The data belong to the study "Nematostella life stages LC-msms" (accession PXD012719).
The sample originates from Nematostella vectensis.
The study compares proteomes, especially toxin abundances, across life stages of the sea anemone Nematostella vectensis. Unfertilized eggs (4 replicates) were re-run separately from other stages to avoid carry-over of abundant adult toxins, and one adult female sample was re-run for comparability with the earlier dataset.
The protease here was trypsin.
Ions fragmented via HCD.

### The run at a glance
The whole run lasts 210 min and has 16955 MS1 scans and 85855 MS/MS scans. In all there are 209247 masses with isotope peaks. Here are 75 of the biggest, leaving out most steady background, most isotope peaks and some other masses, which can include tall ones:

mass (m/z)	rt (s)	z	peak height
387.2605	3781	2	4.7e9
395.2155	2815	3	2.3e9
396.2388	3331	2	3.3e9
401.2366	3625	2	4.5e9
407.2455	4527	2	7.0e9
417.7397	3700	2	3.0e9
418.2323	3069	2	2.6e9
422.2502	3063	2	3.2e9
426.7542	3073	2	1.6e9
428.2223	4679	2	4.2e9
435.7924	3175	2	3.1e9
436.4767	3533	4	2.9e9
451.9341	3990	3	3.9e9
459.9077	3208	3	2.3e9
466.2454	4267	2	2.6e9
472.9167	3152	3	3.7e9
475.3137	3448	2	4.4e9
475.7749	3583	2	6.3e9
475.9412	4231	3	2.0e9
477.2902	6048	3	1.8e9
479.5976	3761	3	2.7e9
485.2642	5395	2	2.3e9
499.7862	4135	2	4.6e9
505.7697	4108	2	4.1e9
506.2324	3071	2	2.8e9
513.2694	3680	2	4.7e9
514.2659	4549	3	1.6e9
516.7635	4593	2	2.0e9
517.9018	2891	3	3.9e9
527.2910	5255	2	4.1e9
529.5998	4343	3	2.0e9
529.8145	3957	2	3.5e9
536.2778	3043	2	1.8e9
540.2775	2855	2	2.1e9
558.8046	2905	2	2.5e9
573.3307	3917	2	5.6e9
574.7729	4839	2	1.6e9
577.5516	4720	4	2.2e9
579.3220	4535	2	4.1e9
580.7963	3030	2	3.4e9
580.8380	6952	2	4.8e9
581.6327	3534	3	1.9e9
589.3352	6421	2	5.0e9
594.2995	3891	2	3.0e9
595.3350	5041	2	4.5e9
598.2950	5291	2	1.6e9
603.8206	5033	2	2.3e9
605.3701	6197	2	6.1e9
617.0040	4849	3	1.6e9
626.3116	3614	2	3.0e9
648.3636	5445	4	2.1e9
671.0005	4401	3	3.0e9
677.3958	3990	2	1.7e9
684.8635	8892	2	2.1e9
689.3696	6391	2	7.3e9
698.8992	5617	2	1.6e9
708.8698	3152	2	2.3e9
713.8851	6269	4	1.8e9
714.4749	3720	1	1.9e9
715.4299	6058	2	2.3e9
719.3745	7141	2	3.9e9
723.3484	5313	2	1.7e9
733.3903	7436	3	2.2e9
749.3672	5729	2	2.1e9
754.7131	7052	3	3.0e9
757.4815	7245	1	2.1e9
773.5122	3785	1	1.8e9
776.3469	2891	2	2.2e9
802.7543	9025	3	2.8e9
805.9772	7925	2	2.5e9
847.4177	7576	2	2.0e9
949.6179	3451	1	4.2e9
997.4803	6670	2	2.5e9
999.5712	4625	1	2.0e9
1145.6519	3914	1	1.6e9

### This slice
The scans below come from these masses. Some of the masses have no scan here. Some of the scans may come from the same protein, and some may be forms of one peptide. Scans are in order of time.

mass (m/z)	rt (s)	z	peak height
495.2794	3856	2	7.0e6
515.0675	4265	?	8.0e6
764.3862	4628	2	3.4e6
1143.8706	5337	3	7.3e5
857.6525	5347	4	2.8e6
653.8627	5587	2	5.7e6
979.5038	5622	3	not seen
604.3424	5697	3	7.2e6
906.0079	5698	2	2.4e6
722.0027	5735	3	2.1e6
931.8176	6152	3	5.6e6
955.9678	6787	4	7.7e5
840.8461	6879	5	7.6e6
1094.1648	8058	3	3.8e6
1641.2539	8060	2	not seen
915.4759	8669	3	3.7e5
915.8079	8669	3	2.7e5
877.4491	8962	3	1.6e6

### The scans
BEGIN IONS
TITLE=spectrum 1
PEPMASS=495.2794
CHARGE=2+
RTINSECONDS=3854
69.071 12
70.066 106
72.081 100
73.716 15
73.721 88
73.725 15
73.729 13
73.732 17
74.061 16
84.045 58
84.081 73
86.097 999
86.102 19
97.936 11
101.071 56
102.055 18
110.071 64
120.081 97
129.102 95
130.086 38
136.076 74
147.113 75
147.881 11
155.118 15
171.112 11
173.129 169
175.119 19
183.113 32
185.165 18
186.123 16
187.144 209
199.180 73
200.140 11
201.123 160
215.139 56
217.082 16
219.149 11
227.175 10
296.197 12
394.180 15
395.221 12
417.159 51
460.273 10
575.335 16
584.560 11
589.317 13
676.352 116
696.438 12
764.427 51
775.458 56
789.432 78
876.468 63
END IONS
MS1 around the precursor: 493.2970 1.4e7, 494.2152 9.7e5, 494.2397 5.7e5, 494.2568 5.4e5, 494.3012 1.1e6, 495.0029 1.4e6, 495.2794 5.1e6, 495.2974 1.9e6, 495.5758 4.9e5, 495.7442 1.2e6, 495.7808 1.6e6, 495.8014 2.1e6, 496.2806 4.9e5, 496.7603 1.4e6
Call: LSISEEAIK (99%)
Fragment matches: 86.10 is imm L/I | 173.13 is a2 | 201.12 is b2 | 676.35 is y6 | 129.10 is y1-H2O | 789.43 is y7 | 147.11 is y1 | 84.08 is imm K-NH3 | 876.47 is y8 | 84.05 is imm E-H2O | 417.16 is internal SEEA | 130.09 is y1-NH3 | 183.11 is b2-H2O | 102.06 is imm E | 217.08 is internal SE | 589.32 is y5 | 395.22 is y7 2+ | 296.20 is b3-H2O | 460.27 is y4

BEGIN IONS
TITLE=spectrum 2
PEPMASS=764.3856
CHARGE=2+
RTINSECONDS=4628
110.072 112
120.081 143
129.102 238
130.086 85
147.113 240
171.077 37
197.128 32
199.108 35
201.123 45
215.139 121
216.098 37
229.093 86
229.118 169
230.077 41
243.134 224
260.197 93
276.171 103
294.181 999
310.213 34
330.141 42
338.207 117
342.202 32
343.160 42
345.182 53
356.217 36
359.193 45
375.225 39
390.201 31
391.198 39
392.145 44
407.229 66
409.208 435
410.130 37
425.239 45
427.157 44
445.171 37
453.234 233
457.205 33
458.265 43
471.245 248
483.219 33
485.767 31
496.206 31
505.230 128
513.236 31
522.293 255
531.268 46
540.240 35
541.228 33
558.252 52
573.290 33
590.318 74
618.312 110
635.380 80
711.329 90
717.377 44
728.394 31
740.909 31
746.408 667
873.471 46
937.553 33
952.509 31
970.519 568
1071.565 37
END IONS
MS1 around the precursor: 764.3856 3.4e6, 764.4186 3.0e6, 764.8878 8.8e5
Call: IDNNTPGVNDLDLK (99%)
Fragment matches: 970.52 is y9 | 147.11 is y1 | 129.10 is y1-H2O | 229.12 is b2 | 260.20 is y2 | 130.09 is y1-NH3 | 558.25 is b5 | 873.47 is y8 | 201.12 is a2 | 717.38 is y6 | 343.16 is b3 | 330.14 is internal NNT | 375.23 is y3 | 1071.57 is y10 | 445.17 is internal DNNT | 540.24 is b5-H2O | 541.23 is b5-NH3 | 483.22 is internal PGVND | 457.21 is b4 | 342.20 is internal LDL | 952.51 is y9-H2O | 485.77 is y9 2+

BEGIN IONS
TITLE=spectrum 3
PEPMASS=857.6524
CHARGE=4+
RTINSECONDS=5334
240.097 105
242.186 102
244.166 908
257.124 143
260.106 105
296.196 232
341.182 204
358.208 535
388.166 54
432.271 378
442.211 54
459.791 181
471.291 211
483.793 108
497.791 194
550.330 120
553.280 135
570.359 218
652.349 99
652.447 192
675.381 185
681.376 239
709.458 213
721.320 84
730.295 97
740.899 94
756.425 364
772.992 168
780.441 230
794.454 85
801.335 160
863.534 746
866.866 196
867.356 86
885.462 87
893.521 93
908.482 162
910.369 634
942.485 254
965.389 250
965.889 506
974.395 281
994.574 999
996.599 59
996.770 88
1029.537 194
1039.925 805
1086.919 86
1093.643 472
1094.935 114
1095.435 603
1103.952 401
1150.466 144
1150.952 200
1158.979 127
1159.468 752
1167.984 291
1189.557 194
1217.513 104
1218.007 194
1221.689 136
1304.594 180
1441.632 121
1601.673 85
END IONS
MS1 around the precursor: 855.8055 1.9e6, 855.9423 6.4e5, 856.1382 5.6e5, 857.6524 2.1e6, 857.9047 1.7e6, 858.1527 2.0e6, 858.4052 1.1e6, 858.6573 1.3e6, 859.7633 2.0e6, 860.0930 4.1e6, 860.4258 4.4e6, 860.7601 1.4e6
Call: VTIKPIGPGMVQQMQSMC(+57.02)HDC(+57.02)SGEGEVINPK (99%)
Fragment matches: 994.57 is b10 | 244.17 is y2 | 1039.93 is y18 2+ | 1159.47 is y20-NH3 2+ | 863.53 is b9 | 910.37 is y16 2+ | 1095.44 is y19-NH3 2+ | 358.21 is y3 | 965.89 is y17-NH3 2+ | 1093.64 is b11 | 1103.95 is y19 2+ | 432.27 is b9 2+ | 756.43 is y7 | 1167.98 is y20 2+ | 974.40 is y17 2+ | 942.49 is y9 | 965.39 is y17-H2O 2+ | 296.20 is b3-H2O | 570.36 is y5 | 709.46 is b7 | 471.29 is y4 | 341.18 is y3-NH3 | 866.87 is y15 2+ | 1218.01 is y21 2+ 13C | 497.79 is b10 2+ | 1189.56 is y11 | 652.45 is b6 | 675.38 is b13 2+ | 1304.59 is y12 | 801.34 is y14 2+ | 257.12 is internal QQ | 1221.69 is b12 | 553.28 is internal PIGPGM | 1158.98 is y20-H2O 2+ | 1441.63 is y13 | 1094.94 is y19-H2O 2+ | 260.11 is internal QM | 1217.51 is y21 2+ | 242.19 is internal IK | 740.90 is b14 2+ | 885.46 is y8 | 1601.67 is y14 | 721.32 is y13 2+ | 388.17 is internal QQM

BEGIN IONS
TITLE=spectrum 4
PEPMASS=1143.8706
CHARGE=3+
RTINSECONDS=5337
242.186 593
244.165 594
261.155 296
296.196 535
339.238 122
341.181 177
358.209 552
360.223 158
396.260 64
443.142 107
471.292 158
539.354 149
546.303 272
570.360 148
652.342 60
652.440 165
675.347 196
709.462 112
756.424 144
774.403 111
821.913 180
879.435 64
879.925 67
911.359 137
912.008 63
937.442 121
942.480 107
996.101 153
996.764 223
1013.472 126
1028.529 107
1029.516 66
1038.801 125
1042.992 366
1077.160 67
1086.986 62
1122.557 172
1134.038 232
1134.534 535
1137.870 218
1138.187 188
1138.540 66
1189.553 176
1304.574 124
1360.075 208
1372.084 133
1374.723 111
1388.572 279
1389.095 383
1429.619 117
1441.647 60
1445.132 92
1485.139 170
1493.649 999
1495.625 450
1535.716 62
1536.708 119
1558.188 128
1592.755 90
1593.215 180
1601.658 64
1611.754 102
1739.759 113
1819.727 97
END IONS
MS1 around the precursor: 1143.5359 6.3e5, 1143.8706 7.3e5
Call: VTIKPIGPGMVQQMQSMC(+57.02)HDC(+57.02)SGEGEVINPK picked at isotope +2 (99%)
Fragment matches: 1493.65 is y27 2+ | 244.17 is y2 | 242.19 is internal IK | 358.21 is y3 | 296.20 is b3-H2O | 1388.57 is y25 2+ | 1360.08 is y24 2+ | 341.18 is y3-NH3 | 1189.55 is y11 | 1485.14 is y27-NH3 2+ | 652.44 is b6 | 471.29 is y4 | 539.35 is b5 | 570.36 is y5 | 756.42 is y7 | 1038.80 is y28 3+ | 1304.57 is y12 | 339.24 is internal IKP | 1429.62 is b26 2+ | 709.46 is b7 | 942.48 is y9 | 1819.73 is y16 | 1445.13 is y26 2+ | 1029.52 is y10 | 1601.66 is y14 | 396.26 is internal KPIG | 1535.72 is b28 2+ | 1441.65 is y13

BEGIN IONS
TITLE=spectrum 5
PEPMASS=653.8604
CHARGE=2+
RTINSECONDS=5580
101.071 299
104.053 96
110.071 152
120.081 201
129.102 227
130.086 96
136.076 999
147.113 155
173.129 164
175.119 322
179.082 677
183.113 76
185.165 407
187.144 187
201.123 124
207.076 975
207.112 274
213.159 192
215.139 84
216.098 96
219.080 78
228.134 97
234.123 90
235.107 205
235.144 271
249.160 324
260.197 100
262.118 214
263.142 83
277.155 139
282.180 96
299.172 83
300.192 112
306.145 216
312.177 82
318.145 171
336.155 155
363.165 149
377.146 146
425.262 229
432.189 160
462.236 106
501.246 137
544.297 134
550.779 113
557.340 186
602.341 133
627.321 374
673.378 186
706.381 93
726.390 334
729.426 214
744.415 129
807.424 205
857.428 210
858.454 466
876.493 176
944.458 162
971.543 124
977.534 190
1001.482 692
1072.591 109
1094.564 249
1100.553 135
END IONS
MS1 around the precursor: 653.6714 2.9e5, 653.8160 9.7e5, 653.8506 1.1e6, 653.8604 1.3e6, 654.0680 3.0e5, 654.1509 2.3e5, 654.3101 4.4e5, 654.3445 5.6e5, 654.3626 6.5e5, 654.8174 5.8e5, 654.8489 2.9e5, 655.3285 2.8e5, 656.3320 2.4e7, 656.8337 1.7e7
Call: VISMFTAPTAIR (99%)
Fragment matches: 185.17 is a2 | 175.12 is y1 | 1094.56 is y10 | 729.43 is y7 | 120.08 is imm F | 213.16 is b2 | 557.34 is y5 | 876.49 is y8 | 300.19 is b3 | 282.18 is b3-H2O | 104.05 is imm M
Likely co-fragmented peptide: AYTINAAWQLR [z=2] - 235.11 is b2 | 336.16 is b3 | 602.34 is y4 | 673.38 is y5 | 744.42 is y6 | 858.45 is y7 | 971.54 is y8 | 1072.59 is y9

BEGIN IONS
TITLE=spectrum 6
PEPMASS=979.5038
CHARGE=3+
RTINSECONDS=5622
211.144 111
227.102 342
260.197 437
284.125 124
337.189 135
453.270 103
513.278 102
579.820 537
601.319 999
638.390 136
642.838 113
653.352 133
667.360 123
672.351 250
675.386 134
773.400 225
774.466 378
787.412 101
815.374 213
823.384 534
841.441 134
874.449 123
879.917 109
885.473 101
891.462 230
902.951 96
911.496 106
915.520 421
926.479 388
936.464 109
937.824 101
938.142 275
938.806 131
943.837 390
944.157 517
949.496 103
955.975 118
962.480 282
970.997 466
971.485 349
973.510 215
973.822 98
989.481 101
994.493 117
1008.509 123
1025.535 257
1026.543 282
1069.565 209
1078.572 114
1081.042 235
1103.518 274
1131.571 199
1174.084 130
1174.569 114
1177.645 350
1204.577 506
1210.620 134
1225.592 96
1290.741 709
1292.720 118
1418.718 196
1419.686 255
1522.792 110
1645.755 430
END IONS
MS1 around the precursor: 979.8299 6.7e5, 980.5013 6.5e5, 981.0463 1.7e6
Call: KFQLASVSSPSIEFEC(+57.02)GGHVVNSTIIK picked at isotope +2 (45%) or KFQ(+0.98)LASVSSPSIEFEC(+57.02)GGHVVNSTIIK picked at isotope +1 (10%)
The 1 Da shift has two readings: isotope or deamidation.
Fragment matches (top candidate): 260.20 is y2 | 774.47 is b7 | 1081.04 is b20 2+ | 675.39 is b6 | 1174.08 is y22 2+ | 642.84 is y12 2+ | 936.46 is y17-H2O 2+

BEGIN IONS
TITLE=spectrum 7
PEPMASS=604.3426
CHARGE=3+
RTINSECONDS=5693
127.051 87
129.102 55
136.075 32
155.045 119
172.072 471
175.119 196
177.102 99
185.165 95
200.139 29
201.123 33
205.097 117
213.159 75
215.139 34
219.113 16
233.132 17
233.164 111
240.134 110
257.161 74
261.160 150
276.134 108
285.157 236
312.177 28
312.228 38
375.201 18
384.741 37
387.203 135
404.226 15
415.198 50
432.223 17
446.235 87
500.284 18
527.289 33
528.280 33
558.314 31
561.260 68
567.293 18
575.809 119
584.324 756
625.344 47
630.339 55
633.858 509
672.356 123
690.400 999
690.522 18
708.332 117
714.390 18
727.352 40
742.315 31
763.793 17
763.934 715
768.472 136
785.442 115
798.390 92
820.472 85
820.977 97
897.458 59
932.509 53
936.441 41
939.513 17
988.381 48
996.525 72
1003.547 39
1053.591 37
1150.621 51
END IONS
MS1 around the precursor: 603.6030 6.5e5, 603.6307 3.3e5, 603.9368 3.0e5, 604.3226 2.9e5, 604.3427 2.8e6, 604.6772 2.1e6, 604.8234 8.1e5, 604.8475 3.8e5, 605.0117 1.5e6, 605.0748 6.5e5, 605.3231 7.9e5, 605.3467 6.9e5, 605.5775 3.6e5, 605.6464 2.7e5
Call: GNLFLVPNGIRPVMQR (90%)
Fragment matches: 690.40 is y12 2+ | 584.32 is y10 2+ | 763.93 is y13 2+ | 633.86 is y11 2+ | 172.07 is b2 | 285.16 is b3 | 175.12 is y1 | 261.16 is internal LF | 575.81 is y10-NH3 2+ | 155.05 is b2-NH3 | 233.16 is internal LF-CO | 820.98 is y14 2+ 13C | 185.17 is internal LV-CO | 820.47 is y14 2+ | 213.16 is internal LV | 257.16 is a3 | 630.34 is y5 | 1150.62 is y10-NH3 | 415.20 is b4-NH3 | 625.34 is y11-NH3 2+ | 528.28 is b5-NH3 | 375.20 is internal NLF | 432.22 is b4 | 939.51 is y8-NH3 | 404.23 is a4

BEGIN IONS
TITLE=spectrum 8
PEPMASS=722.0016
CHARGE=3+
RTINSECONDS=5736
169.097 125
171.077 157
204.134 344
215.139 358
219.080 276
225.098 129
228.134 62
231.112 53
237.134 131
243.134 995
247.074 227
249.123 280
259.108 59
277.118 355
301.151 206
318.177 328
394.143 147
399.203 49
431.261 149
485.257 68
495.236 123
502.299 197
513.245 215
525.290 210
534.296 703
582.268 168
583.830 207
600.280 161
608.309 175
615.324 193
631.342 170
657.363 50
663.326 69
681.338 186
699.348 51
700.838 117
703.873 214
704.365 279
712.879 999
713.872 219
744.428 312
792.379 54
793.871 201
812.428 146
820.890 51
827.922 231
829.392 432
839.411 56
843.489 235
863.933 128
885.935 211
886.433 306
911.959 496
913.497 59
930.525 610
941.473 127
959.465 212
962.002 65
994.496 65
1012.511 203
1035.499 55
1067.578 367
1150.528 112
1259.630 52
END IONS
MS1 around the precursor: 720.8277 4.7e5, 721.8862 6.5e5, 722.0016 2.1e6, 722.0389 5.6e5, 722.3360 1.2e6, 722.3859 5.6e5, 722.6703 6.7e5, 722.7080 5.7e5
Call: DMFLAGEHLDKDTMQWAR (90%)
Fragment matches: 829.39 is y14 2+ | 886.43 is y15 2+ 13C | 219.08 is a2 | 247.07 is b2 | 959.47 is y16 2+ | 885.94 is y15 2+ | 793.87 is y13 2+ | 394.14 is b3 | 700.84 is y11 2+ | 1150.53 is y9 | 1035.50 is y8 | 792.38 is y6

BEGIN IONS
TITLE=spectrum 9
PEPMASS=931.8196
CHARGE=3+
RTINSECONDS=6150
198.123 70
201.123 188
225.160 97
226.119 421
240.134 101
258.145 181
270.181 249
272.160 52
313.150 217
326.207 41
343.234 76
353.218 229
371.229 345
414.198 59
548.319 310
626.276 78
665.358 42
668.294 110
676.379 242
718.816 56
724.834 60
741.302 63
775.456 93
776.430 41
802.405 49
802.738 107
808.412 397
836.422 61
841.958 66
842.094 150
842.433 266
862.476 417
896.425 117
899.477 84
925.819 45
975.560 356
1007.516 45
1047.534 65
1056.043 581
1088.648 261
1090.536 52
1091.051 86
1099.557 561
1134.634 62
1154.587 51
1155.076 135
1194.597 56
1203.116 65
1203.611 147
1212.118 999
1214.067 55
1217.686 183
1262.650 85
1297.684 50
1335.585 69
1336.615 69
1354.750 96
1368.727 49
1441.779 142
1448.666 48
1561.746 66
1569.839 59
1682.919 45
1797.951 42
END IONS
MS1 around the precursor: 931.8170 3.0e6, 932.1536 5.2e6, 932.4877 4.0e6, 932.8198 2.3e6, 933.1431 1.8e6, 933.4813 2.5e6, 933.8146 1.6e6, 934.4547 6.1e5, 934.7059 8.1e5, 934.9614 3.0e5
Call: LGVTPQSPTDDLQSHEIISVQPYLR (99%)
Fragment matches: 1212.12 is y21 2+ | 1056.04 is y18 2+ | 1099.56 is y19 2+ | 226.12 is internal PQ | 862.48 is y7 | 975.56 is y8 | 371.23 is b4 | 548.32 is y4 | 842.43 is y22 3+ 13C | 1088.65 is y9 | 270.18 is b3 | 676.38 is y5 | 353.22 is b4-H2O | 313.15 is internal PQS | 201.12 is internal VT | 1217.69 is y10 | 258.15 is internal GVT | 842.09 is y22 3+ | 1203.61 is y21-NH3 2+ | 1441.78 is y12 | 1155.08 is y20-NH3 2+ | 240.13 is internal GVT-H2O | 1354.75 is y11 | 1091.05 is y19-NH3 2+ | 899.48 is y15 2+ | 626.28 is internal PQSPTD | 343.23 is a4 | 198.12 is internal PQ-CO | 841.96 is y14 2+ | 1203.12 is y21-H2O 2+ | 1047.53 is y18-NH3 2+ | 1569.84 is y13 | 414.20 is internal TPQS | 1154.59 is y20-H2O 2+ | 1682.92 is y14 | 1007.52 is y17 2+ | 925.82 is parent-H2O 3+ | 665.36 is b7-H2O | 1797.95 is y15

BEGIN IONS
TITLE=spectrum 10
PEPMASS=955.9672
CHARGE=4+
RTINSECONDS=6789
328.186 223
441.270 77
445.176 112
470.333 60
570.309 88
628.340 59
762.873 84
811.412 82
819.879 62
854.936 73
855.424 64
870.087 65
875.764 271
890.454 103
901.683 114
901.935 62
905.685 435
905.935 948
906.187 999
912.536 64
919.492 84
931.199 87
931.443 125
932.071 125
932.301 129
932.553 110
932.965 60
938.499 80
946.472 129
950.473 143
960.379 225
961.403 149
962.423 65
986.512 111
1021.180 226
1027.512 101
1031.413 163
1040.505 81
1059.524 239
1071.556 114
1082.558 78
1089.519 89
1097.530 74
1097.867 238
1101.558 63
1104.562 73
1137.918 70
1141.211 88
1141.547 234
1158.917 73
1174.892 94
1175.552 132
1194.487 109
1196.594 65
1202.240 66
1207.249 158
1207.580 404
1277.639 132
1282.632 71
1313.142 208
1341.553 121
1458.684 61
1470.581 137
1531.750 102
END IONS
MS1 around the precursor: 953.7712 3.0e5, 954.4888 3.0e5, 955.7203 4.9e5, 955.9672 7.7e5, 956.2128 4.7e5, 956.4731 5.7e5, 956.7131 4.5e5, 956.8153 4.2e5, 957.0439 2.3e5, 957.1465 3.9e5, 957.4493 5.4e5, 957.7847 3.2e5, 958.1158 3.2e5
Call: VTPTMDNPQC(+57.02)LDQIKDVLISEGYLKENGEQGEAK picked at isotope +1 (65%) or VTPTMDNPQC(+57.02)LDQ(+0.98)IKDVLISEGYLKENGEQGEAK (10%)
The 1 Da shift has two readings: isotope or deamidation.
Fragment matches (top candidate): 906.19 is y32 4+ 13C2 | 905.94 is y32 4+ 13C | 905.69 is y32 4+ | 1207.58 is y32 3+ 13C | 1097.87 is y29 3+ 13C | 1141.55 is y30 3+ 13C | 1021.18 is y27 3+ | 1207.25 is y32 3+ | 961.40 is y9 | 1174.89 is y31 3+ | 1089.52 is y10 | 1141.21 is y30 3+ | 1082.56 is b19-H2O 2+ | 1097.53 is y29 3+ | 819.88 is y15 2+ | 932.97 is y17 2+

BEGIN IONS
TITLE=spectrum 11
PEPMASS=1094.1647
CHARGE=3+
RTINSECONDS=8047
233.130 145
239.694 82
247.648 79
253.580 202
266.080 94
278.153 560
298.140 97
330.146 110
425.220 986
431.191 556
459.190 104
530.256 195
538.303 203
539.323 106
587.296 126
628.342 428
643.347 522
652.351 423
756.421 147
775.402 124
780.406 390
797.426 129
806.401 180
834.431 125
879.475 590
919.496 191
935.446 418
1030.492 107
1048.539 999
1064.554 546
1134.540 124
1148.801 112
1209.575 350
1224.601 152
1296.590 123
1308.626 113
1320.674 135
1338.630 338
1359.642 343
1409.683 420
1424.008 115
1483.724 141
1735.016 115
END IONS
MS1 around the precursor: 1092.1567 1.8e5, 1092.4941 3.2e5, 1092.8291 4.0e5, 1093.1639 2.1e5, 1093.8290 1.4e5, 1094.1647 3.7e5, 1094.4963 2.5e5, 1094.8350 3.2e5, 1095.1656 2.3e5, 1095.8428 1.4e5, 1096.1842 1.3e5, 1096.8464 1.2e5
Call: IPAFDVLYEPYSEAC(+57.02)GENC(+57.02)GQVQNIFMK picked at isotope +1 (99%)
Fragment matches: 1048.54 is b9 | 425.22 is y3 | 879.48 is y7 | 278.15 is y2 | 431.19 is internal PAFD | 1064.55 is y9 | 643.35 is b6 | 652.35 is y5 | 780.41 is y6 | 1338.63 is y11 | 538.30 is y4 | 919.50 is b8 | 1224.60 is y10 | 756.42 is b7 | 1308.63 is b11

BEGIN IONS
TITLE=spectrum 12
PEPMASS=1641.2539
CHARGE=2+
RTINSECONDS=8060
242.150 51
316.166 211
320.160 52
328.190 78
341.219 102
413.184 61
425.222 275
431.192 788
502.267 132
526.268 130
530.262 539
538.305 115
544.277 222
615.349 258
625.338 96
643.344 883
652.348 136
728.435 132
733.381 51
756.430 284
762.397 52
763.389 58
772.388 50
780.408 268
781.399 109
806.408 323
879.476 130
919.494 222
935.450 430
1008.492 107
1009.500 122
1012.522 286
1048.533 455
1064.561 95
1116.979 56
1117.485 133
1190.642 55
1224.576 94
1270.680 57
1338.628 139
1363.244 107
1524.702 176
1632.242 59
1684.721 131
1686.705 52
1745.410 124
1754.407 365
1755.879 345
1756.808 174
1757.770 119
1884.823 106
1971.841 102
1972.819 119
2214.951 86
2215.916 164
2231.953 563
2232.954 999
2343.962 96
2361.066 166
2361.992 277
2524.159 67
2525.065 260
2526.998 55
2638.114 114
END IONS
Call: IPAFDVLYEPYSEAC(+57.02)GENC(+57.02)GQVQNIFMK picked at isotope +2 (99%)
Fragment matches: 2232.95 is y19 13C | 643.34 is b6 | 431.19 is internal PAFD | 2231.95 is y19 | 530.26 is internal PAFDV | 1048.53 is b9 | 756.43 is b7 | 425.22 is y3 | 780.41 is y6 | 615.35 is a6 | 544.28 is b5 | 919.49 is b8 | 316.17 is internal PAF | 2215.92 is b19 | 1338.63 is y11 | 652.35 is y5 | 728.44 is a7 | 1684.72 is y14 | 879.48 is y7 | 526.27 is b5-H2O | 538.31 is y4 | 1884.82 is y16 | 1971.84 is y17 | 625.34 is b6-H2O | 2343.96 is y20-NH3 | 1064.56 is y9 | 1224.58 is y10 | 763.39 is y6-NH3

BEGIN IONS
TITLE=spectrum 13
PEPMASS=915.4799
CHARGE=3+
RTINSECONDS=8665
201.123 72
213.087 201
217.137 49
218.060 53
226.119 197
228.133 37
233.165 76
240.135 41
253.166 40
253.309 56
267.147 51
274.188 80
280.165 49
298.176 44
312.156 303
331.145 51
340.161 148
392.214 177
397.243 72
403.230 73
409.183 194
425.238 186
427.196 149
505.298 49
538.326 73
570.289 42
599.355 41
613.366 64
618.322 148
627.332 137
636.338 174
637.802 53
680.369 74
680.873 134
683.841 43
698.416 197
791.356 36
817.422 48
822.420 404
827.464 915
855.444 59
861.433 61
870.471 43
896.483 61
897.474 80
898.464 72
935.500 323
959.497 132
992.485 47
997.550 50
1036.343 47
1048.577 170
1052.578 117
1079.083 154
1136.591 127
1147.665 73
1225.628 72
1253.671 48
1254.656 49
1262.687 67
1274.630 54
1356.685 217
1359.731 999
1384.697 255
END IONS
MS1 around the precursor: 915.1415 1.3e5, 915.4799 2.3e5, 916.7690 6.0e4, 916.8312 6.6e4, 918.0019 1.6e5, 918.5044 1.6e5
Call: LRDLTVEPQNSMPDVIIWMLSGTK picked at isotope +1 (99%)
Fragment matches: 1359.73 is y12 | 827.46 is b7 | 822.42 is y7 | 935.50 is y8 | 312.16 is internal PDV | 1384.70 is b12 | 213.09 is internal PD | 698.42 is b6 | 226.12 is internal PQ | 425.24 is internal PDVI | 392.21 is y4 | 636.34 is y6 | 1048.58 is y9 | 427.20 is internal PQNS | 618.32 is y6-H2O | 340.16 is internal PQN | 627.33 is b11 2+ | 680.87 is y12 2+ 13C | 1052.58 is b9 | 680.37 is y12 2+ | 1147.67 is y10 | 538.33 is internal PDVII | 201.12 is internal TV | 1262.69 is y11 | 505.30 is y5 | 1253.67 is b11 | 683.84 is b12-H2O 2+ | 599.36 is b5 | 253.17 is b2-NH3

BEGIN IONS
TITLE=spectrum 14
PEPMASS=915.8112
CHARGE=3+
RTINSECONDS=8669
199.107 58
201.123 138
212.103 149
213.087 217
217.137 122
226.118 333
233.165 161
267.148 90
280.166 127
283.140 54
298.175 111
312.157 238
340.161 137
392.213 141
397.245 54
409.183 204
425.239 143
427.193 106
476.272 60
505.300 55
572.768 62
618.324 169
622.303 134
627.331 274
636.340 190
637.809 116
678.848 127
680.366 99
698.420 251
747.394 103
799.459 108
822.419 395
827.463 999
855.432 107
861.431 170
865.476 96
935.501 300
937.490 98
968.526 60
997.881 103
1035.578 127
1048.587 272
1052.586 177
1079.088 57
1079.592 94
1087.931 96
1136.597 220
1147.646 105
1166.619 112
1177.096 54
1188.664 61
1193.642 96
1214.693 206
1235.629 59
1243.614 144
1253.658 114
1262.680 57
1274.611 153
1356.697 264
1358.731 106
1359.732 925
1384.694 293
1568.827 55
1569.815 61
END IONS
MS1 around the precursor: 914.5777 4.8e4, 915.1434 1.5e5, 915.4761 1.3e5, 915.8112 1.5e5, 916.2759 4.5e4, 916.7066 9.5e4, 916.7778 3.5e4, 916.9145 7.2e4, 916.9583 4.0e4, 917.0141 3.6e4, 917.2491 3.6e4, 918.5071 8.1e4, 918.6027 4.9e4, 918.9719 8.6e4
Call: LRDLTVEPQNSMPDVIIWMLSGTK picked at isotope +2 (99%)
Fragment matches: 827.46 is b7 | 1359.73 is y12 | 822.42 is y7 | 226.12 is internal PQ | 935.50 is y8 | 1384.69 is b12 | 627.33 is b11 2+ | 1048.59 is y9 | 1356.70 is a12 | 698.42 is b6 | 312.16 is internal PDV | 213.09 is internal PD | 636.34 is y6 | 1052.59 is b9 | 618.32 is y6-H2O | 425.24 is internal PDVI | 392.21 is y4 | 201.12 is internal TV | 340.16 is internal PQN | 1253.66 is b11 | 1166.62 is b10 | 427.19 is internal PQNS | 1147.65 is y10 | 680.37 is y12 2+ | 1235.63 is b11-H2O | 1262.68 is y11 | 505.30 is y5

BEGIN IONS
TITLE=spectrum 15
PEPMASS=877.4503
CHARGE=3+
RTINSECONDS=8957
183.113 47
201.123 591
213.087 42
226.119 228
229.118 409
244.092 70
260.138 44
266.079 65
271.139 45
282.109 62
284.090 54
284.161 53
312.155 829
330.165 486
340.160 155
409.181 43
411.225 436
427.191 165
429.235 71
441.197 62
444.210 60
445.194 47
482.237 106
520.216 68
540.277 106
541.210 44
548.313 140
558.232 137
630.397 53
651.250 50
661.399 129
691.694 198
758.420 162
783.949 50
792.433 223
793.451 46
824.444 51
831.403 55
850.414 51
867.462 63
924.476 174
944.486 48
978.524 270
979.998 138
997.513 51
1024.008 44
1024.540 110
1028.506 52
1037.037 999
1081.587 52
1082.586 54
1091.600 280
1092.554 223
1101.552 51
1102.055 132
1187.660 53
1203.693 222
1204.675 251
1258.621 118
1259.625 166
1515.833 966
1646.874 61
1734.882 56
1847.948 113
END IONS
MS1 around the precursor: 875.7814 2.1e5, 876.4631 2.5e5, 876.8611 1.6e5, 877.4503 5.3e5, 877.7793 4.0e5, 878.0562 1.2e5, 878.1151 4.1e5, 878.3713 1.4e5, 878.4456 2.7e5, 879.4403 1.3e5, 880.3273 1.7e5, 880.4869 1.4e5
Call: DLTVEPQNSMPDVIIWMLSGTKR (99%)
Fragment matches: 1037.04 is y18 2+ | 1515.83 is y13 | 312.16 is b3-H2O | 201.12 is a2 | 330.17 is b3 | 411.23 is b4-H2O | 229.12 is b2 | 1091.60 is y9 | 978.52 is y8 | 1204.68 is y10 | 226.12 is internal PQ | 792.43 is y7 | 1092.55 is y19-H2O 2+ | 924.48 is y16 2+ | 427.19 is internal PQNS | 758.42 is y13 2+ | 340.16 is internal PQN | 548.31 is y5 | 980.00 is y17-NH3 2+ | 558.23 is internal PQNSM | 1102.06 is y19 2+ 13C | 661.40 is y6 | 1847.95 is y16 | 429.24 is b4 | 867.46 is y15 2+ | 1646.87 is y14 | 1187.66 is y10-NH3 | 1101.55 is y19 2+ | 213.09 is internal PD

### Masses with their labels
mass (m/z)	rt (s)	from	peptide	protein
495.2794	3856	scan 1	LSISEEAIK	C2 domain-containing protein (A7SHC0)
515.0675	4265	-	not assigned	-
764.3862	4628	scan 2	IDNNTPGVNDLDLK	C2 domain-containing protein (A7SHC0)
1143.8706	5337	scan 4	VTIKPIGPGMVQQMQSMC(+57.02)HDC(+57.02)SGEGEVINPK picked at isotope +2	Uncharacterized protein (A7SHV1)
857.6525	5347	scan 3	VTIKPIGPGMVQQMQSMC(+57.02)HDC(+57.02)SGEGEVINPK	Uncharacterized protein (A7SHV1)
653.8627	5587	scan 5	VISMFTAPTAIR	Acyl-CoA synthetase short-chain family member 3, mitochondrial (A7RH51)
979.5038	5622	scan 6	KFQLASVSSPSIEFEC(+57.02)GGHVVNSTIIK picked at isotope +2 (only a guess)	C2 domain-containing protein (A7SHC0), if the peptide is right
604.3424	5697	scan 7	GNLFLVPNGIRPVMQR	C2 domain-containing protein (A7SHC0)
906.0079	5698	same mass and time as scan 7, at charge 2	GNLFLVPNGIRPVMQR	C2 domain-containing protein (A7SHC0)
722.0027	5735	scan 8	DMFLAGEHLDKDTMQWAR	Acyl-CoA synthetase short-chain family member 3, mitochondrial (A7RH51)
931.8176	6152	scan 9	LGVTPQSPTDDLQSHEIISVQPYLR	C2 domain-containing protein (A7SHC0)
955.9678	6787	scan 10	VTPTMDNPQC(+57.02)LDQIKDVLISEGYLKENGEQGEAK picked at isotope +1 (uncertain)	Acyl-CoA synthetase short-chain family member 3, mitochondrial (A7RH51), if the peptide is right
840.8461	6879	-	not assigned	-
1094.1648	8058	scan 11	IPAFDVLYEPYSEAC(+57.02)GENC(+57.02)GQVQNIFMK picked at isotope +1	C2 domain-containing protein (A7SHC0)
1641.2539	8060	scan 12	IPAFDVLYEPYSEAC(+57.02)GENC(+57.02)GQVQNIFMK picked at isotope +2	C2 domain-containing protein (A7SHC0)
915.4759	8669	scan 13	LRDLTVEPQNSMPDVIIWMLSGTK picked at isotope +1	C2 domain-containing protein (A7SHC0)
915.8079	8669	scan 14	LRDLTVEPQNSMPDVIIWMLSGTK picked at isotope +2	C2 domain-containing protein (A7SHC0)
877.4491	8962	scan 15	DLTVEPQNSMPDVIIWMLSGTKR	C2 domain-containing protein (A7SHC0)

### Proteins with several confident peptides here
- Scans 1, 2, 7, 9, 11, 12, 13, 14 and 15: 7 peptides of C2 domain-containing protein (NEMVEDRAFT_v1g50268, A7SHC0). These scans cover residues 348-372, 511-524, 534-542, 564-588, 594-621 and 1073-1088 of its 1189 residues. Scan 6 may belong here too.
- Scans 5 and 8: 2 peptides of Acyl-CoA synthetase short-chain family member 3, mitochondrial (NEMVEDRAFT_v1g158601, A7RH51). These scans cover residues 381-392 and 414-431 of its 696 residues. Scan 10 may belong here too.